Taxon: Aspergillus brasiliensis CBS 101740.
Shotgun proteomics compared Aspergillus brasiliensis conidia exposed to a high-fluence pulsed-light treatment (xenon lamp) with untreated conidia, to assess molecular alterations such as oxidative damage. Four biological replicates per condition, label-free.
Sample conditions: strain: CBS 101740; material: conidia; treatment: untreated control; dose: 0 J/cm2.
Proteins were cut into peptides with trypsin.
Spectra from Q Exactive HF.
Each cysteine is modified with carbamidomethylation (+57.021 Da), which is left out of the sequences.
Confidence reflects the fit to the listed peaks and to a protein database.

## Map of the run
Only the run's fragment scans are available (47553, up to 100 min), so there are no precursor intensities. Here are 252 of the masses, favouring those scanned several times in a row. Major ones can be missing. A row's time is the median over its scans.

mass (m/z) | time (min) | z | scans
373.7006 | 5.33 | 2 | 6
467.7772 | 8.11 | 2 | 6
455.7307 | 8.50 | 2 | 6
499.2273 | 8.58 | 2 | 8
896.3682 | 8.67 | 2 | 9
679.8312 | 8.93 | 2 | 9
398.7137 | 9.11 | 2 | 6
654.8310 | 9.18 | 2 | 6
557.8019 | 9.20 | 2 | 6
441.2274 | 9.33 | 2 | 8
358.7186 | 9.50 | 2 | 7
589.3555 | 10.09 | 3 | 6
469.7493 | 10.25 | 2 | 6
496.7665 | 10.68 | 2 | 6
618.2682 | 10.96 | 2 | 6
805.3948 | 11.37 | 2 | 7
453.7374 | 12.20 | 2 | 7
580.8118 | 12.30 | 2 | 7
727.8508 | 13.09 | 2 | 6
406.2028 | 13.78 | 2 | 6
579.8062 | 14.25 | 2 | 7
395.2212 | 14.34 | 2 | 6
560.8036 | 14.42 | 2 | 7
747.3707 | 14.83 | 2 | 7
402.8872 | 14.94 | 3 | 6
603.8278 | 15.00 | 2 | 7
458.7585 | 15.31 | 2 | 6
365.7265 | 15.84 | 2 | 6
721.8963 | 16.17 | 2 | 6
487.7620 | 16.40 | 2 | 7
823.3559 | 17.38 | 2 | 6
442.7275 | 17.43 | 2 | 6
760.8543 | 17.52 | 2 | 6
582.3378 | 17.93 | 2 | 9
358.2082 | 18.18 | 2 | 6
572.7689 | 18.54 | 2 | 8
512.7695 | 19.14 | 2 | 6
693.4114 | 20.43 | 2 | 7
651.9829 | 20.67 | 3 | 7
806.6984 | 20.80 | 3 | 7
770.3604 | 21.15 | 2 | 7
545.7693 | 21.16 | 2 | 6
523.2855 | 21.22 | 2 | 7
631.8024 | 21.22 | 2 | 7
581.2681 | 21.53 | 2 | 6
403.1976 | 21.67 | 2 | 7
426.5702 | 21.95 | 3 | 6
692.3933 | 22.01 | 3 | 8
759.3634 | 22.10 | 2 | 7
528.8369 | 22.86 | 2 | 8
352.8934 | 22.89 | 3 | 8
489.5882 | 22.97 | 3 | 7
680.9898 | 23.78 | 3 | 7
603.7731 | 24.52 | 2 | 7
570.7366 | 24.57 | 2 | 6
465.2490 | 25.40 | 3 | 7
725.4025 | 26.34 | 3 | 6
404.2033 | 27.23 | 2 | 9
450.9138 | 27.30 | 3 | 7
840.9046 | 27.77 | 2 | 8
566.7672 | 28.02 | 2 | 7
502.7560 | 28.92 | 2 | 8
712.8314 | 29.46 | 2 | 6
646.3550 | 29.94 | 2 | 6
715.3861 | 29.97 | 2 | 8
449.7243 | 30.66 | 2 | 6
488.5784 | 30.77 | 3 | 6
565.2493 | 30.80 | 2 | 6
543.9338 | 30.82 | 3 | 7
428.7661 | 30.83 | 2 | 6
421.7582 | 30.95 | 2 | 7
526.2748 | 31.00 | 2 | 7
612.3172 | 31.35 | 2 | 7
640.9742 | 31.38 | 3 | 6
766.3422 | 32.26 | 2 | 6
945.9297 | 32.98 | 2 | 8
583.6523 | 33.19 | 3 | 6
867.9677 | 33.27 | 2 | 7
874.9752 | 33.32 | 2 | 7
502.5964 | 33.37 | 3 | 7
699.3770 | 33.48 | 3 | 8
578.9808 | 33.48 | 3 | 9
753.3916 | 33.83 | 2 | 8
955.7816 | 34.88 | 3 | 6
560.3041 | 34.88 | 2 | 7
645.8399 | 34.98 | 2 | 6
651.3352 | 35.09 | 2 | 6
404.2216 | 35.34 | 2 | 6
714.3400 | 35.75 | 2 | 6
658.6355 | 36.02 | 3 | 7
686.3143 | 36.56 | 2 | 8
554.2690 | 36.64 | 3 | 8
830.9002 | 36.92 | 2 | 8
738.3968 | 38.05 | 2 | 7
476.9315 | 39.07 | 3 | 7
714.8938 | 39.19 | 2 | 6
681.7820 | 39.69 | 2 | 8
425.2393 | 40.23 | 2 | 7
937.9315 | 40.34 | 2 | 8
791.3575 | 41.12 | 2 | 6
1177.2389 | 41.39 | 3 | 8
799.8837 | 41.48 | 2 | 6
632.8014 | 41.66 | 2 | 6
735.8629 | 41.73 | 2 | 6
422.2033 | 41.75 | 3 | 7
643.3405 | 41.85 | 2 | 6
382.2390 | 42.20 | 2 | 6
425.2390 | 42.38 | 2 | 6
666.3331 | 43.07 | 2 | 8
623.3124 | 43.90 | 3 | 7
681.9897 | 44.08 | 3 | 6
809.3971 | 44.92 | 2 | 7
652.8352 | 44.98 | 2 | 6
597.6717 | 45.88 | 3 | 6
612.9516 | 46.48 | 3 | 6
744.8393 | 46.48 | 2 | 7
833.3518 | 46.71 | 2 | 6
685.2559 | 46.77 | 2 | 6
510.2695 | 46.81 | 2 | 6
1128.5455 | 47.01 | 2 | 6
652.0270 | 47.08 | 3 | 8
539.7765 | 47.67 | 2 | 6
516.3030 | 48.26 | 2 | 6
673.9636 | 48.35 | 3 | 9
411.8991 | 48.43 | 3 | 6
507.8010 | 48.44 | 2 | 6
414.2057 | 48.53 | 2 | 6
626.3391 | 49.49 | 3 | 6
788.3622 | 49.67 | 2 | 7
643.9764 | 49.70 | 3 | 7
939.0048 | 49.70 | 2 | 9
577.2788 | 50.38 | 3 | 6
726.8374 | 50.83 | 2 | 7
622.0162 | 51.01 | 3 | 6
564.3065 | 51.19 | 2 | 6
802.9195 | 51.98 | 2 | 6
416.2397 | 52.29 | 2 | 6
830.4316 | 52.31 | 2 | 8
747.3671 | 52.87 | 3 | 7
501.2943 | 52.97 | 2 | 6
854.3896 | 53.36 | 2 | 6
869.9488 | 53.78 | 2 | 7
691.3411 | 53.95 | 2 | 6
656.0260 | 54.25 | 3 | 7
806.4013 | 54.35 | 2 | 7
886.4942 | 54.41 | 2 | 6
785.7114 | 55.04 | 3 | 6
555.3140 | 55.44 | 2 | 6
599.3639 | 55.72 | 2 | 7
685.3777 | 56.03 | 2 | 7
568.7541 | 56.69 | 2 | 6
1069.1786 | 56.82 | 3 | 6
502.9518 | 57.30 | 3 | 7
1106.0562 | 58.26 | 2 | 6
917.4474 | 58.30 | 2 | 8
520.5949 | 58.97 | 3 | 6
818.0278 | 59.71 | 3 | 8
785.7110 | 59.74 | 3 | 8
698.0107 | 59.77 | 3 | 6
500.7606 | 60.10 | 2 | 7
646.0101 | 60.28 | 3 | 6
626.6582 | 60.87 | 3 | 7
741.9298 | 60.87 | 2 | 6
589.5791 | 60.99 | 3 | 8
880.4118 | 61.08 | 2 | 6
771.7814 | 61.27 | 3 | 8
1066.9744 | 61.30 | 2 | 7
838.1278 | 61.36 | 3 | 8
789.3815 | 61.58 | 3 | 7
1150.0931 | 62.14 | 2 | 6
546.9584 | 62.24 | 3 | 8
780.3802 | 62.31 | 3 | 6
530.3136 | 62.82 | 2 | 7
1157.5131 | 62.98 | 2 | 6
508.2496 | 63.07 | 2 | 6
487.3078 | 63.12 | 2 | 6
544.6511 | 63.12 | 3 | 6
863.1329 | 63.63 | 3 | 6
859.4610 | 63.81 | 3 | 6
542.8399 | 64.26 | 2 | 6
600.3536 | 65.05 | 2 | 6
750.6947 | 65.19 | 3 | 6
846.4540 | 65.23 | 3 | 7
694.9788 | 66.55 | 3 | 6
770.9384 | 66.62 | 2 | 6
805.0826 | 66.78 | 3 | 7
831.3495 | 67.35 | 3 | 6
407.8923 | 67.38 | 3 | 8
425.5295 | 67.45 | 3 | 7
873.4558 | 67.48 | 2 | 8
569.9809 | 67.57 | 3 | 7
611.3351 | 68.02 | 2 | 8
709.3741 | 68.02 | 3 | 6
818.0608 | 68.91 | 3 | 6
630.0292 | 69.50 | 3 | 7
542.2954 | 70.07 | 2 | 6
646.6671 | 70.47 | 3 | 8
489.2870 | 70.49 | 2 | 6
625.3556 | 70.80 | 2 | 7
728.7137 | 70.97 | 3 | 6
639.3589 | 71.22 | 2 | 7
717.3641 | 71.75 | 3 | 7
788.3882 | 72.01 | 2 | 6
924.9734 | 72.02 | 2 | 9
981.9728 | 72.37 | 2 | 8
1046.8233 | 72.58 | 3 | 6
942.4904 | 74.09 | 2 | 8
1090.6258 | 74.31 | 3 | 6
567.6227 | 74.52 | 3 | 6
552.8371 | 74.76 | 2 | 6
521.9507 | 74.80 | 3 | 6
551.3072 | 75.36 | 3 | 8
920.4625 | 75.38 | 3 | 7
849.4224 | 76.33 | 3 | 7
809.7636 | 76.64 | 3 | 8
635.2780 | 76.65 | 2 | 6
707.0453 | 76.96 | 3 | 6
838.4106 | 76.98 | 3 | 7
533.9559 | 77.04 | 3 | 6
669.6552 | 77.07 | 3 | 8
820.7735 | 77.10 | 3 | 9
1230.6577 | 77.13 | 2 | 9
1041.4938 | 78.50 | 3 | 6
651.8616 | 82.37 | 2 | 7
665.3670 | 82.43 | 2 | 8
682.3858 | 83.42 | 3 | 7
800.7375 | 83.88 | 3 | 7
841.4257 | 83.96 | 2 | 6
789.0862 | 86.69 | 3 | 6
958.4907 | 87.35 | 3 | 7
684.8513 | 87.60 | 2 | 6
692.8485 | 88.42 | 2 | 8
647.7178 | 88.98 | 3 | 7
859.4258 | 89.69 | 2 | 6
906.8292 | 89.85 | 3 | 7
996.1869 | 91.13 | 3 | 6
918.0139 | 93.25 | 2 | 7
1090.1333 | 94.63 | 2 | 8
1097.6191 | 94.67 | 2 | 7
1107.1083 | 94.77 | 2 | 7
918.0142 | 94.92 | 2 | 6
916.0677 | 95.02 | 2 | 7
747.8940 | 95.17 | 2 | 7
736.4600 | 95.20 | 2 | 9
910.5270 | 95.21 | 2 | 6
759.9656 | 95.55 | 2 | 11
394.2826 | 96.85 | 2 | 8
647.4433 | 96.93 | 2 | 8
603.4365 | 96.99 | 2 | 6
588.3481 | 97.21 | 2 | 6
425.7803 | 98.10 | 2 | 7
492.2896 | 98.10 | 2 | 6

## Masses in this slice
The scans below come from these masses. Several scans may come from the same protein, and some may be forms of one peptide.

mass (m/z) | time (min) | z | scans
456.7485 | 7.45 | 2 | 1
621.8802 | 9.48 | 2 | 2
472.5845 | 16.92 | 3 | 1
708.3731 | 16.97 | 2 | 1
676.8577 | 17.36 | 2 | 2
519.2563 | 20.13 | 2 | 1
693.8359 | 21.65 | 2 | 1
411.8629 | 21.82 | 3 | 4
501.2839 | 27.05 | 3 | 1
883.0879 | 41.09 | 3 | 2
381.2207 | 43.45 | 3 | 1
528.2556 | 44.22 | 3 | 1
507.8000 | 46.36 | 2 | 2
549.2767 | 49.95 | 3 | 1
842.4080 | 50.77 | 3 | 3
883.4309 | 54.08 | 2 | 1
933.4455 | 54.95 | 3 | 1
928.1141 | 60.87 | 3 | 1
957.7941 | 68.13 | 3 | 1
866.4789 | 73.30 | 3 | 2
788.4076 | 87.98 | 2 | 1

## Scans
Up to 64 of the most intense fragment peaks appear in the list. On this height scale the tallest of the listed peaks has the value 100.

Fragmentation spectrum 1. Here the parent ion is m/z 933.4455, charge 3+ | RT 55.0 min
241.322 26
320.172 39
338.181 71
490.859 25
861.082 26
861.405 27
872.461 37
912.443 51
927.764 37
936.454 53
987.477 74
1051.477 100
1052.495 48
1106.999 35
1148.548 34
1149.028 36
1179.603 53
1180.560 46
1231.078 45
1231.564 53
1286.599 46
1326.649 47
Peak assignments: 936.454: y9, 1051.477: y10 +D, 1326.649: y12 +FK, 1106.999: y19^2, 1180.560: y20^2 +F, 1231.078: y21^2 +T, 338.181: b3 +LSH, 1286.599: b11, 872.461: y9-64, 987.477: y10-64, 1148.548: y20-64^2, 320.172: b3-18, 927.764: parent-17^3
Peptide call: LSHTFNESQIEWFKDGSALNTM[Oxidation]AR
Confidence in the match: 90%
Runners-up: none found
Source protein: Aconitate hydratase, mitochondrial (ASPBRDRAFT_40905, A0A1L9UNG2)

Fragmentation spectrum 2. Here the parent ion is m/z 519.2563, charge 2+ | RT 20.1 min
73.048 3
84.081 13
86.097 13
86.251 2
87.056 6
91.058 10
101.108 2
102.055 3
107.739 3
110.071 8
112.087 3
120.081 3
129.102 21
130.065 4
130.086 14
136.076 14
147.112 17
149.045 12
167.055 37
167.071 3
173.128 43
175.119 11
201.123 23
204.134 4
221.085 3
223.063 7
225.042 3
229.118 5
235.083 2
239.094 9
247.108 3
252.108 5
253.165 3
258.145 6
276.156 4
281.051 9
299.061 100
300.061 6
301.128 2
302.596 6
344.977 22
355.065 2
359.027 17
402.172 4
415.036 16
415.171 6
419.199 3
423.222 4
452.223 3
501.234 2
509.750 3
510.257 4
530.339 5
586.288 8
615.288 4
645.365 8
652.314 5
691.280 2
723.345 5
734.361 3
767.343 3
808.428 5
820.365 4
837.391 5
Peak assignments: 147.112: y1 +K, 276.156: y2 +E, 423.222: y3 +F, 586.288: y4 +Y, 723.345: y5 +H, 837.391: y6 +N, 419.199: y6^2, 201.123: b2 +SL, 452.223: b4 +NH, 615.288: b5 +Y, 129.102: y1-18, 130.086: y1-17, 258.145: y2-18, 820.365: y6-17, 173.128: a2, 510.257: parent-18^2, 415.171: NHY internal, 84.081: Imm-K-17, 86.097: Imm-L/I, 87.056: Imm-N, 101.108: Imm-K, 102.055: Imm-E, 110.071: Imm-H, 120.081: Imm-F, 136.076: Imm-Y
Peptide call: SLNHYFEK
Confidence in the match: 99%
Runners-up: none found
Source protein: RRM domain-containing protein (ASPBRDRAFT_43218, A0A1L9UJI4)

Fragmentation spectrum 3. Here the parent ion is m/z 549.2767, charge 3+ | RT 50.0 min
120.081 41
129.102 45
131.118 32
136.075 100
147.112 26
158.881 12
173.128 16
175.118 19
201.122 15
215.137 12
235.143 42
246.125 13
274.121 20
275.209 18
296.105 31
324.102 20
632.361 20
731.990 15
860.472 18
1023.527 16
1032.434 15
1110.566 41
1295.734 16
Peak assignments: 147.112: y1 +K, 275.209: y2 +K, 632.361: y5 +ELD, 860.472: y7 +DL, 1023.527: y8 +Y, 1110.566: y9 +S, 274.121: b2 +LC, 129.102: y1-18, 246.125: a2, 296.105: CY-28 internal, 324.102: CY internal, 136.075: Imm-Y
Peptide call: LCYVSYDLELDKK
Confidence in the match: 99%
Runners-up: none found
Source protein: Actin-related protein 2 (ASPBRDRAFT_671079, A0A1L9UPG0)

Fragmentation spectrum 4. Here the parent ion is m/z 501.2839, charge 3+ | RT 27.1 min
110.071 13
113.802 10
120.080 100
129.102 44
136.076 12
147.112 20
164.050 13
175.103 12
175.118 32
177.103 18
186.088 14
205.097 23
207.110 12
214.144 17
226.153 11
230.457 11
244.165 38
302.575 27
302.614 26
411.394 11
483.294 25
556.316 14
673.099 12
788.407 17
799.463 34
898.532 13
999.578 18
Peak assignments: 147.112: y1 +K, 244.165: y2 +P, 483.294: y5 +PAA, 799.463: y8 +STK, 898.532: y9 +V, 999.578: y10 +T, 129.102: y1-18, 226.153: y2-18, 177.103: GF-28 internal, 186.088: GQ internal, 205.097: GF internal, 120.080: Imm-F
Peptide call: LGFGQTVSTKPAAPK
Confidence in the match: 90%
Runners-up: none found
Source protein: Arf-GAP domain-containing protein (ASPBRDRAFT_55096, A0A1L9UJH8)

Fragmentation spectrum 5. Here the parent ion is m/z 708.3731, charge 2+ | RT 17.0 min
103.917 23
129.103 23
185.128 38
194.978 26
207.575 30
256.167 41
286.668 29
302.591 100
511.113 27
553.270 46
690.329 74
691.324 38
Peak assignments: 553.270: y5, 690.329: y6 +H, 185.128: b2 +AI, 256.167: b3 +A
Peptide call: AIALDNKHGFSSR
Confidence in the match: 90%
Runners-up: none found
Source protein: RRM domain-containing protein (ASPBRDRAFT_43218, A0A1L9UJI4)

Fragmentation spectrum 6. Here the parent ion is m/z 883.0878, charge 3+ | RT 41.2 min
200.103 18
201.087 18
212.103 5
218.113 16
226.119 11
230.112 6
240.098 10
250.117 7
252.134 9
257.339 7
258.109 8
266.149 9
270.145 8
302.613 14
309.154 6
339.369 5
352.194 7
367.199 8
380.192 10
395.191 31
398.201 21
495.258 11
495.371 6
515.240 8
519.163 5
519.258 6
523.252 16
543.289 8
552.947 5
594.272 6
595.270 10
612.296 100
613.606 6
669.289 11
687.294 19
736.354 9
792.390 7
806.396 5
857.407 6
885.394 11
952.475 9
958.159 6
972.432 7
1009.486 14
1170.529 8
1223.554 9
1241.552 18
Peak assignments: 218.113: y2 +QA, 515.240: y5 +PAE, 612.296: y6 +P, 1009.486: y11, 687.294: b8, 885.394: b10 +PT, 1170.529: b13 +PST, 1241.552: b14 +A, 200.103: y2-18, 201.087: y2-17, 595.270: y6-17, 226.119: b3-18, 669.289: b8-18, 1223.554: b14-18, 212.103: TQ-18 internal, 230.112: TQ internal, 240.098: EQ-18 internal, 252.134: APT-18 internal, 258.109: EQ internal, 266.149: APP internal, 270.145: APT internal, 367.199: APTP internal, 395.191: PPAE internal, 398.201: PATQ internal, 495.258: PATQP internal, 523.252: PPAEQ internal
Peptide call: ATAEGGEAPTPSTAPATQPAGTAPPAEQA
Confidence in the match: 90%
Runners-up: none found
Source protein: RRM domain-containing protein (ASPBRDRAFT_43218, A0A1L9UJI4)

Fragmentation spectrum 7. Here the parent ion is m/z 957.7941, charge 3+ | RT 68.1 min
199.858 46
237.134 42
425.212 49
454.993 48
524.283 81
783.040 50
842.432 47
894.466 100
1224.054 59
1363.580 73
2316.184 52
Peak assignments: 1363.580: y11, 425.212: b4, 524.283: b5 +V, 894.466: b9, 237.134: VH internal
Peptide call: STVHVEGIAPATTDKEVQDFFSFCGK at M+1
Confidence in the match: 60%
Runners-up: none found
Source protein: RRM domain-containing protein (ASPBRDRAFT_43218, A0A1L9UJI4), if the peptide is right

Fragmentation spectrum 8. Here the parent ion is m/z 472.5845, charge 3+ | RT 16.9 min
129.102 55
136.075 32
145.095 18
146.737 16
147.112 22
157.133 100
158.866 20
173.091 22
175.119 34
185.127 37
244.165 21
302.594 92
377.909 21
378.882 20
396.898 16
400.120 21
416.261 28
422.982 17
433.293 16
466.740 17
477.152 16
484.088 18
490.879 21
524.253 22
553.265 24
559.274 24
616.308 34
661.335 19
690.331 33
The same neutral mass as scan 5, at another charge and at about the same time. Recurring here: that scan's b2, y5 and y6.
Peak assignments: 175.119: y1 +R, 553.265: y5, 690.331: y6 +H, 466.740: y8^2 +NK, 524.253: y9^2 +D, 616.308: y11^2 +AL, 185.127: b2 +AI, 157.133: a2
Peptide call: AIALDNKHGFSSR
Confidence in the match: 99%
Runners-up: none found
Source protein: RRM domain-containing protein (ASPBRDRAFT_43218, A0A1L9UJI4)

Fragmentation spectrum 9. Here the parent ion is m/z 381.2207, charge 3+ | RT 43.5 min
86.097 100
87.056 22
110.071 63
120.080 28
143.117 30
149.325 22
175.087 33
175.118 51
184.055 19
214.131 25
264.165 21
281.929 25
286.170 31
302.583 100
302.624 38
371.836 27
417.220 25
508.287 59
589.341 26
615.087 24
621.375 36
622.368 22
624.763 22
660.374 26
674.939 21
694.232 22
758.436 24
Peak assignments: 175.118: y1 +R, 508.287: y4 +SFV, 621.375: y5 +I, 758.436: y6 +H, 87.056: a1, 86.097: Imm-L/I, 110.071: Imm-H, 120.080: Imm-F
Peptide call: NLGVHISFVR
Confidence in the match: 90%
Runners-up: none found
Source protein: Arf-GAP domain-containing protein (ASPBRDRAFT_55096, A0A1L9UJH8)

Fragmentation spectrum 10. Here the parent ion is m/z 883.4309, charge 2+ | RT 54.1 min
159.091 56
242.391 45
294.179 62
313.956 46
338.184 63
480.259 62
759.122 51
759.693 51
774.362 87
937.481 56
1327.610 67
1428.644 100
Peak assignments: 294.179: y2 +FK, 480.259: y3 +W, 937.481: y7, 1327.610: y10 +FNE, 338.184: b3 +LSH, 774.362: y12-18^2, 159.091: Imm-W
Peptide call: LSHTFNESQIEWFK
Confidence in the match: 90%
Runners-up: none found
Source protein: Aconitate hydratase, mitochondrial (ASPBRDRAFT_40905, A0A1L9UNG2)

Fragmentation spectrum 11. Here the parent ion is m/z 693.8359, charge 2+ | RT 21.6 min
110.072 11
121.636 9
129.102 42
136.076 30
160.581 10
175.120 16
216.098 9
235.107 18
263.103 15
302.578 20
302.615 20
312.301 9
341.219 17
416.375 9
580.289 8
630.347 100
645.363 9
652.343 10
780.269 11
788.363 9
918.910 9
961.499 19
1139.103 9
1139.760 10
Peak assignments: 175.120: y1 +R, 645.363: y5, 961.499: y8 +SQT, 263.103: b2 +DF, 235.107: a2, 136.076: Imm-Y
Peptide call: DFYSQTDKQVR
Confidence in the match: 85%
Runners-up: none found
Source protein: RRM domain-containing protein (ASPBRDRAFT_43218, A0A1L9UJI4)

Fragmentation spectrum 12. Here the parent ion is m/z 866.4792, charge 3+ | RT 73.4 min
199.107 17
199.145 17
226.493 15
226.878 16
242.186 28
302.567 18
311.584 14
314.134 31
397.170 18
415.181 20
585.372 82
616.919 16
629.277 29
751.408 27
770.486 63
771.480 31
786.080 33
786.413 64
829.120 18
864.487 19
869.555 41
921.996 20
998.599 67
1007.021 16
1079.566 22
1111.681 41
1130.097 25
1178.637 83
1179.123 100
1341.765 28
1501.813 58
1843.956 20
Peak assignments: 585.372: y5, 770.486: y7 +GK, 869.555: y8 +V, 998.599: y9 +E, 1111.681: y10 +L, 1341.765: y12 +TE, 1501.813: y13 +C, 751.408: y13^2, 864.487: y15^2 +LL, 921.996: y16^2 +D, 1079.566: y19^2 +DTV, 1130.097: y20^2 +T, 1178.637: y21^2 +P, 786.080: y21^3, 242.186: b2 +IK, 1007.021: b18^2, 199.107: PT internal, 314.134: PTD internal, 415.181: PTDT internal, 629.277: PTDTVD internal, 786.413: y21^3 13C
Peptide call: IKPTDTVDLLCTELEVGKPVTLR
Confidence in the match: 99%
Runners-up: none found
Source protein: Aconitate hydratase, mitochondrial (ASPBRDRAFT_40905, A0A1L9UNG2)

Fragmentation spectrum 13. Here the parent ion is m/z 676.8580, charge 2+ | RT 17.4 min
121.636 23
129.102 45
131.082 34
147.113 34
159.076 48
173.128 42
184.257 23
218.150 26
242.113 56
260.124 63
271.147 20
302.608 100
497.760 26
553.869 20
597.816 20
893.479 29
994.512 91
Peak assignments: 147.113: y1 +K, 218.150: y2 +A, 893.479: y8, 994.512: y9 +T, 497.760: y9^2, 597.816: y11^2 +TV, 159.076: b2 +SA, 260.124: b3 +T, 129.102: y1-18, 242.113: b3-18, 131.082: a2
Peptide call: SATVTFEKEAAAK
Confidence in the match: 99%
Runners-up: none found
Source protein: RRM domain-containing protein (ASPBRDRAFT_43218, A0A1L9UJI4)

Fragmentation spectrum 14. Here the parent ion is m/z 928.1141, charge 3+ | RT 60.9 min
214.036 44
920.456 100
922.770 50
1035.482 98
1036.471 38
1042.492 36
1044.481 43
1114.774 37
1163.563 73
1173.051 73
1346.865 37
Peak assignments: 920.456: y9, 1035.482: y10 +D, 1163.563: y11 +K, 1044.481: b9
Peptide call: LSHTFNESQIEWFKDGSALNTMAR
Confidence in the match: 60%
Runners-up: none found
Source protein: Aconitate hydratase, mitochondrial (ASPBRDRAFT_40905, A0A1L9UNG2), if the peptide is right

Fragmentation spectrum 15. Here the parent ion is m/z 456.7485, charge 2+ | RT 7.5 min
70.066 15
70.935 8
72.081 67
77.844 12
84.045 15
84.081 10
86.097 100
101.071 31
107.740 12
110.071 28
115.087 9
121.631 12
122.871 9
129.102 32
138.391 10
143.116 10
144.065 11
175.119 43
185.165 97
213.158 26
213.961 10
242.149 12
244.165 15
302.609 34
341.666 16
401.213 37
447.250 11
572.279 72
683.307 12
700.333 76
Peak assignments: 175.119: y1 +R, 401.213: y3 +PE, 572.279: y5 +GN, 700.333: y6 +Q, 213.158: b2 +VL, 683.307: y6-17, 341.666: y6-18^2, 185.165: a2, 242.149: LQ internal, 70.066: Imm-P, 72.081: Imm-V, 84.045: Imm-E-18, 86.097: Imm-L/I, 101.071: Imm-Q
Peptide call: VLQGNPER
Confidence in the match: 98%
Runners-up: none found
Source protein: Actin-related protein 2 (ASPBRDRAFT_671079, A0A1L9UPG0)

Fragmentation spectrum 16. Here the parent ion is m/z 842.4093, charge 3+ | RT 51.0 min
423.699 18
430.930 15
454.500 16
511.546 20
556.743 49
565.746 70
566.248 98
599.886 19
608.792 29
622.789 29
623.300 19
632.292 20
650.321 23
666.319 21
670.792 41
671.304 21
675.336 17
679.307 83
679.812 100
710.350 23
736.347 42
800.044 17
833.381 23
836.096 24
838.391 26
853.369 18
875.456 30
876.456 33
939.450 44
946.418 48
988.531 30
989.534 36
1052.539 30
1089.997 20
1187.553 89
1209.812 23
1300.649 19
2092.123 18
Peak assignments: 632.292: y6, 946.418: y9 +NAE, 1187.553: y12 +GAI, 1300.649: y13 +I, 650.321: b6, 556.743: b10^2, 833.381: b8-18
Peptide call: GHLDNISNNM[Oxidation]LIGAINAENGEANK
Confidence in the match: 90%
Runners-up: none found
Source protein: Aconitate hydratase, mitochondrial (ASPBRDRAFT_40905, A0A1L9UNG2)

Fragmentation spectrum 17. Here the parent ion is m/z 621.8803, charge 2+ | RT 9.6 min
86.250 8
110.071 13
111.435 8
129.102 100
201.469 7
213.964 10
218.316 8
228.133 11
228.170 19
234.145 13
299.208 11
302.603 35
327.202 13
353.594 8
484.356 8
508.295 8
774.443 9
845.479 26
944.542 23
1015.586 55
Peak assignments: 234.145: y2 +SK, 774.443: y7, 845.479: y8 +A, 944.542: y9 +V, 1015.586: y10 +A, 508.295: y10^2, 228.170: b2 +VK, 299.208: b3 +A, 129.102: y1-18
Peptide call: VKAVAVIRGDSK
Confidence in the match: 90%
Runners-up: none found
Source protein: Superoxide dismutase [Cu-Zn] (ASPBRDRAFT_54311, A0A1L9UL68)

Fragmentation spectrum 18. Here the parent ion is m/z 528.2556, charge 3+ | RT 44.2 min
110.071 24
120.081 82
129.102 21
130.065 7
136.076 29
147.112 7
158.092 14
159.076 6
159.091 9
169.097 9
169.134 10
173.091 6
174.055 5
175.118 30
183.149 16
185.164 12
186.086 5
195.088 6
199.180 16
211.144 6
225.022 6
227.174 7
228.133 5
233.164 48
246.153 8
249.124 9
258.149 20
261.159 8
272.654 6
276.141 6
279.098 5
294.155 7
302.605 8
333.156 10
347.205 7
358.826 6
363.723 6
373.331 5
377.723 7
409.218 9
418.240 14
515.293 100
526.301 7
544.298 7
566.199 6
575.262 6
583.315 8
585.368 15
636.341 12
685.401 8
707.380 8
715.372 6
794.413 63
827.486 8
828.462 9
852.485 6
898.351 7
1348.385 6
Peak assignments: 175.118: y1 +R, 246.153: y2 +A, 347.205: y3 +T, 418.240: y4 +A, 515.293: y5 +P, 258.149: y5^2, 685.401: y7 +AV, 186.086: b2 +NA, 333.156: b3 +F, 898.351: b8, 158.092: a2, 159.076: TG internal, 169.097: PA internal, 173.091: AT internal, 249.124: FT internal, 279.098: YD internal, 120.081: Imm-F, 136.076: Imm-Y
Peptide call: NAFTGEYDAVPATAR
Confidence in the match: 99%
Runners-up: none found
Source protein: Aconitate hydratase, mitochondrial (ASPBRDRAFT_40905, A0A1L9UNG2)
Probable second peptide in the scan: FLSANLYAR/2 at m/z 527.79, with 261.159: b2, 409.218: y3, 636.341: y5, 707.380: y6, 794.413: y7

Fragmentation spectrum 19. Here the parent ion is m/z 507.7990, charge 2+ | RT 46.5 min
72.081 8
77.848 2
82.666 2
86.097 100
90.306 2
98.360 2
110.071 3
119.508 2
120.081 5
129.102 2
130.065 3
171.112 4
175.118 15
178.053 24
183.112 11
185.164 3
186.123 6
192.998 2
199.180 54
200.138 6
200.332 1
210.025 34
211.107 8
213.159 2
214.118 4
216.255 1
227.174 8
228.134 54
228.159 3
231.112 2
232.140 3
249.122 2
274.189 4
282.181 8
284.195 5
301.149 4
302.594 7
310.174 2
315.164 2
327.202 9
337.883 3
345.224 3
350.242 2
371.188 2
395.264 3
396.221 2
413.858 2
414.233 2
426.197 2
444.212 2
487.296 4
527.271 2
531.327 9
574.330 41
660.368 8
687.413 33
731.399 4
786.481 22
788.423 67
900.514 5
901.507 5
Peak assignments: 175.118: y1 +R, 232.140: y2 +G, 345.224: y3 +L, 531.327: y5 +SV, 660.368: y6 +E, 731.399: y7 +A, 788.423: y8 +G, 901.507: y9 +I, 227.174: b2 +LI, 284.195: b3 +G, 199.180: a2, 171.112: IG internal, 185.164: VL-28 internal, 213.159: VL internal, 371.188: IGAE internal, 72.081: Imm-V, 86.097: Imm-L/I
Peptide call: LIGAESVLGR
Confidence in the match: 99%
Runners-up: none found
Source protein: Superoxide dismutase [Cu-Zn] (ASPBRDRAFT_54311, A0A1L9UL68)

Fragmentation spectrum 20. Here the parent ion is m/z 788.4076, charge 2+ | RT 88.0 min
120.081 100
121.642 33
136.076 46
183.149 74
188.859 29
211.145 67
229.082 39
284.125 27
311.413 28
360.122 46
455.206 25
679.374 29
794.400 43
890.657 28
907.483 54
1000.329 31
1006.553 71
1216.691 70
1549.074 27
Peak assignments: 679.374: y7, 794.400: y8 +D, 907.483: y9 +L, 1006.553: y10 +V, 1216.691: y12 +PI, 229.082: b2 +[Acetyl]-AD, 360.122: b3 +M, 183.149: PI-28 internal, 211.145: PI internal, 120.081: Imm-F
Peptide call: [Acetyl]-ADMPIVLDGGTGFLK
Confidence in the match: 90%
Runners-up: none found
Source protein: Actin-related protein 2 (ASPBRDRAFT_671079, A0A1L9UPG0)

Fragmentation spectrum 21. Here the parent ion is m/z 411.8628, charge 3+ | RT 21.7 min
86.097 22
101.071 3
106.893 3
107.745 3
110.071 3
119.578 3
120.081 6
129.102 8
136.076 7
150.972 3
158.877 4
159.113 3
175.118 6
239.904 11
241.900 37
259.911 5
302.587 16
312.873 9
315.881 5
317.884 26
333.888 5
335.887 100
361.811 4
Peak assignments: none
Peptide call: none found

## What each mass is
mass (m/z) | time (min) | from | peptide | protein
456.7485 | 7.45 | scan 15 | VLQGNPER | Actin-related protein 2 (A0A1L9UPG0)
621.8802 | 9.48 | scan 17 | VKAVAVIRGDSK | Superoxide dismutase [Cu-Zn] (A0A1L9UL68)
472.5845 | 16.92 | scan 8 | AIALDNKHGFSSR | RRM domain-containing protein (A0A1L9UJI4)
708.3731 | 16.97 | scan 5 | AIALDNKHGFSSR | RRM domain-containing protein (A0A1L9UJI4)
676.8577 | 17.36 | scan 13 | SATVTFEKEAAAK | RRM domain-containing protein (A0A1L9UJI4)
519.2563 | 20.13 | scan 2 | SLNHYFEK | RRM domain-containing protein (A0A1L9UJI4)
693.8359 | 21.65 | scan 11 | DFYSQTDKQVR | RRM domain-containing protein (A0A1L9UJI4)
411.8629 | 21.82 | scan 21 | no label | -
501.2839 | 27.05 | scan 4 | LGFGQTVSTKPAAPK | Arf-GAP domain-containing protein (A0A1L9UJH8)
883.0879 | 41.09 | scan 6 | ATAEGGEAPTPSTAPATQPAGTAPPAEQA | RRM domain-containing protein (A0A1L9UJI4)
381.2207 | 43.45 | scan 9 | NLGVHISFVR | Arf-GAP domain-containing protein (A0A1L9UJH8)
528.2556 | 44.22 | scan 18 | NAFTGEYDAVPATAR | Aconitate hydratase, mitochondrial (A0A1L9UNG2)
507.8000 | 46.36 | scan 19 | LIGAESVLGR | Superoxide dismutase [Cu-Zn] (A0A1L9UL68)
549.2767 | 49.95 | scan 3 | LCYVSYDLELDKK | Actin-related protein 2 (A0A1L9UPG0)
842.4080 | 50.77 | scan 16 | GHLDNISNNM[Oxidation]LIGAINAENGEANK | Aconitate hydratase, mitochondrial (A0A1L9UNG2)
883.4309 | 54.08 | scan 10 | LSHTFNESQIEWFK | Aconitate hydratase, mitochondrial (A0A1L9UNG2)
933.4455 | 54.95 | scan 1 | LSHTFNESQIEWFKDGSALNTM[Oxidation]AR | Aconitate hydratase, mitochondrial (A0A1L9UNG2)
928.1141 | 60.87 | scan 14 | LSHTFNESQIEWFKDGSALNTMAR (uncertain) | Aconitate hydratase, mitochondrial (A0A1L9UNG2), if the peptide is right
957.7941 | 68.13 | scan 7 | STVHVEGIAPATTDKEVQDFFSFCGK at M+1 (uncertain) | RRM domain-containing protein (A0A1L9UJI4), if the peptide is right
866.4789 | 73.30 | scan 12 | IKPTDTVDLLCTELEVGKPVTLR | Aconitate hydratase, mitochondrial (A0A1L9UNG2)
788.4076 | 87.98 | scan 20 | [Acetyl]-ADMPIVLDGGTGFLK | Actin-related protein 2 (A0A1L9UPG0)

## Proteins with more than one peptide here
- Scans 1, 10, 12, 16 and 18: 5 peptides of Aconitate hydratase, mitochondrial (ASPBRDRAFT_40905, A0A1L9UNG2). These scans cover residues 589-612, 615-629, 699-721 and 734-757 of its 760 residues. Scan 14 may belong here too.
- Scans 2, 5, 6, 8, 11 and 13: 5 peptides of RRM domain-containing protein (ASPBRDRAFT_43218, A0A1L9UJI4). These scans cover residues 48-60, 134-146, 183-190, 202-212 and 229-257 of its 257 residues. Scan 7 may belong here too.
- Scans 3, 15 and 20: 3 peptides of Actin-related protein 2 (ASPBRDRAFT_671079, A0A1L9UPG0). These scans cover residues 2-16, 216-228 and 325-332 of its 388 residues.
- Scans 4 and 9: 2 peptides of Arf-GAP domain-containing protein (ASPBRDRAFT_55096, A0A1L9UJH8). These scans cover residues 53-62 and 333-347 of its 476 residues.
- Scans 17 and 19: 2 peptides of Superoxide dismutase [Cu-Zn] (ASPBRDRAFT_54311, A0A1L9UL68). These scans cover residues 2-13 and 107-116 of its 154 residues.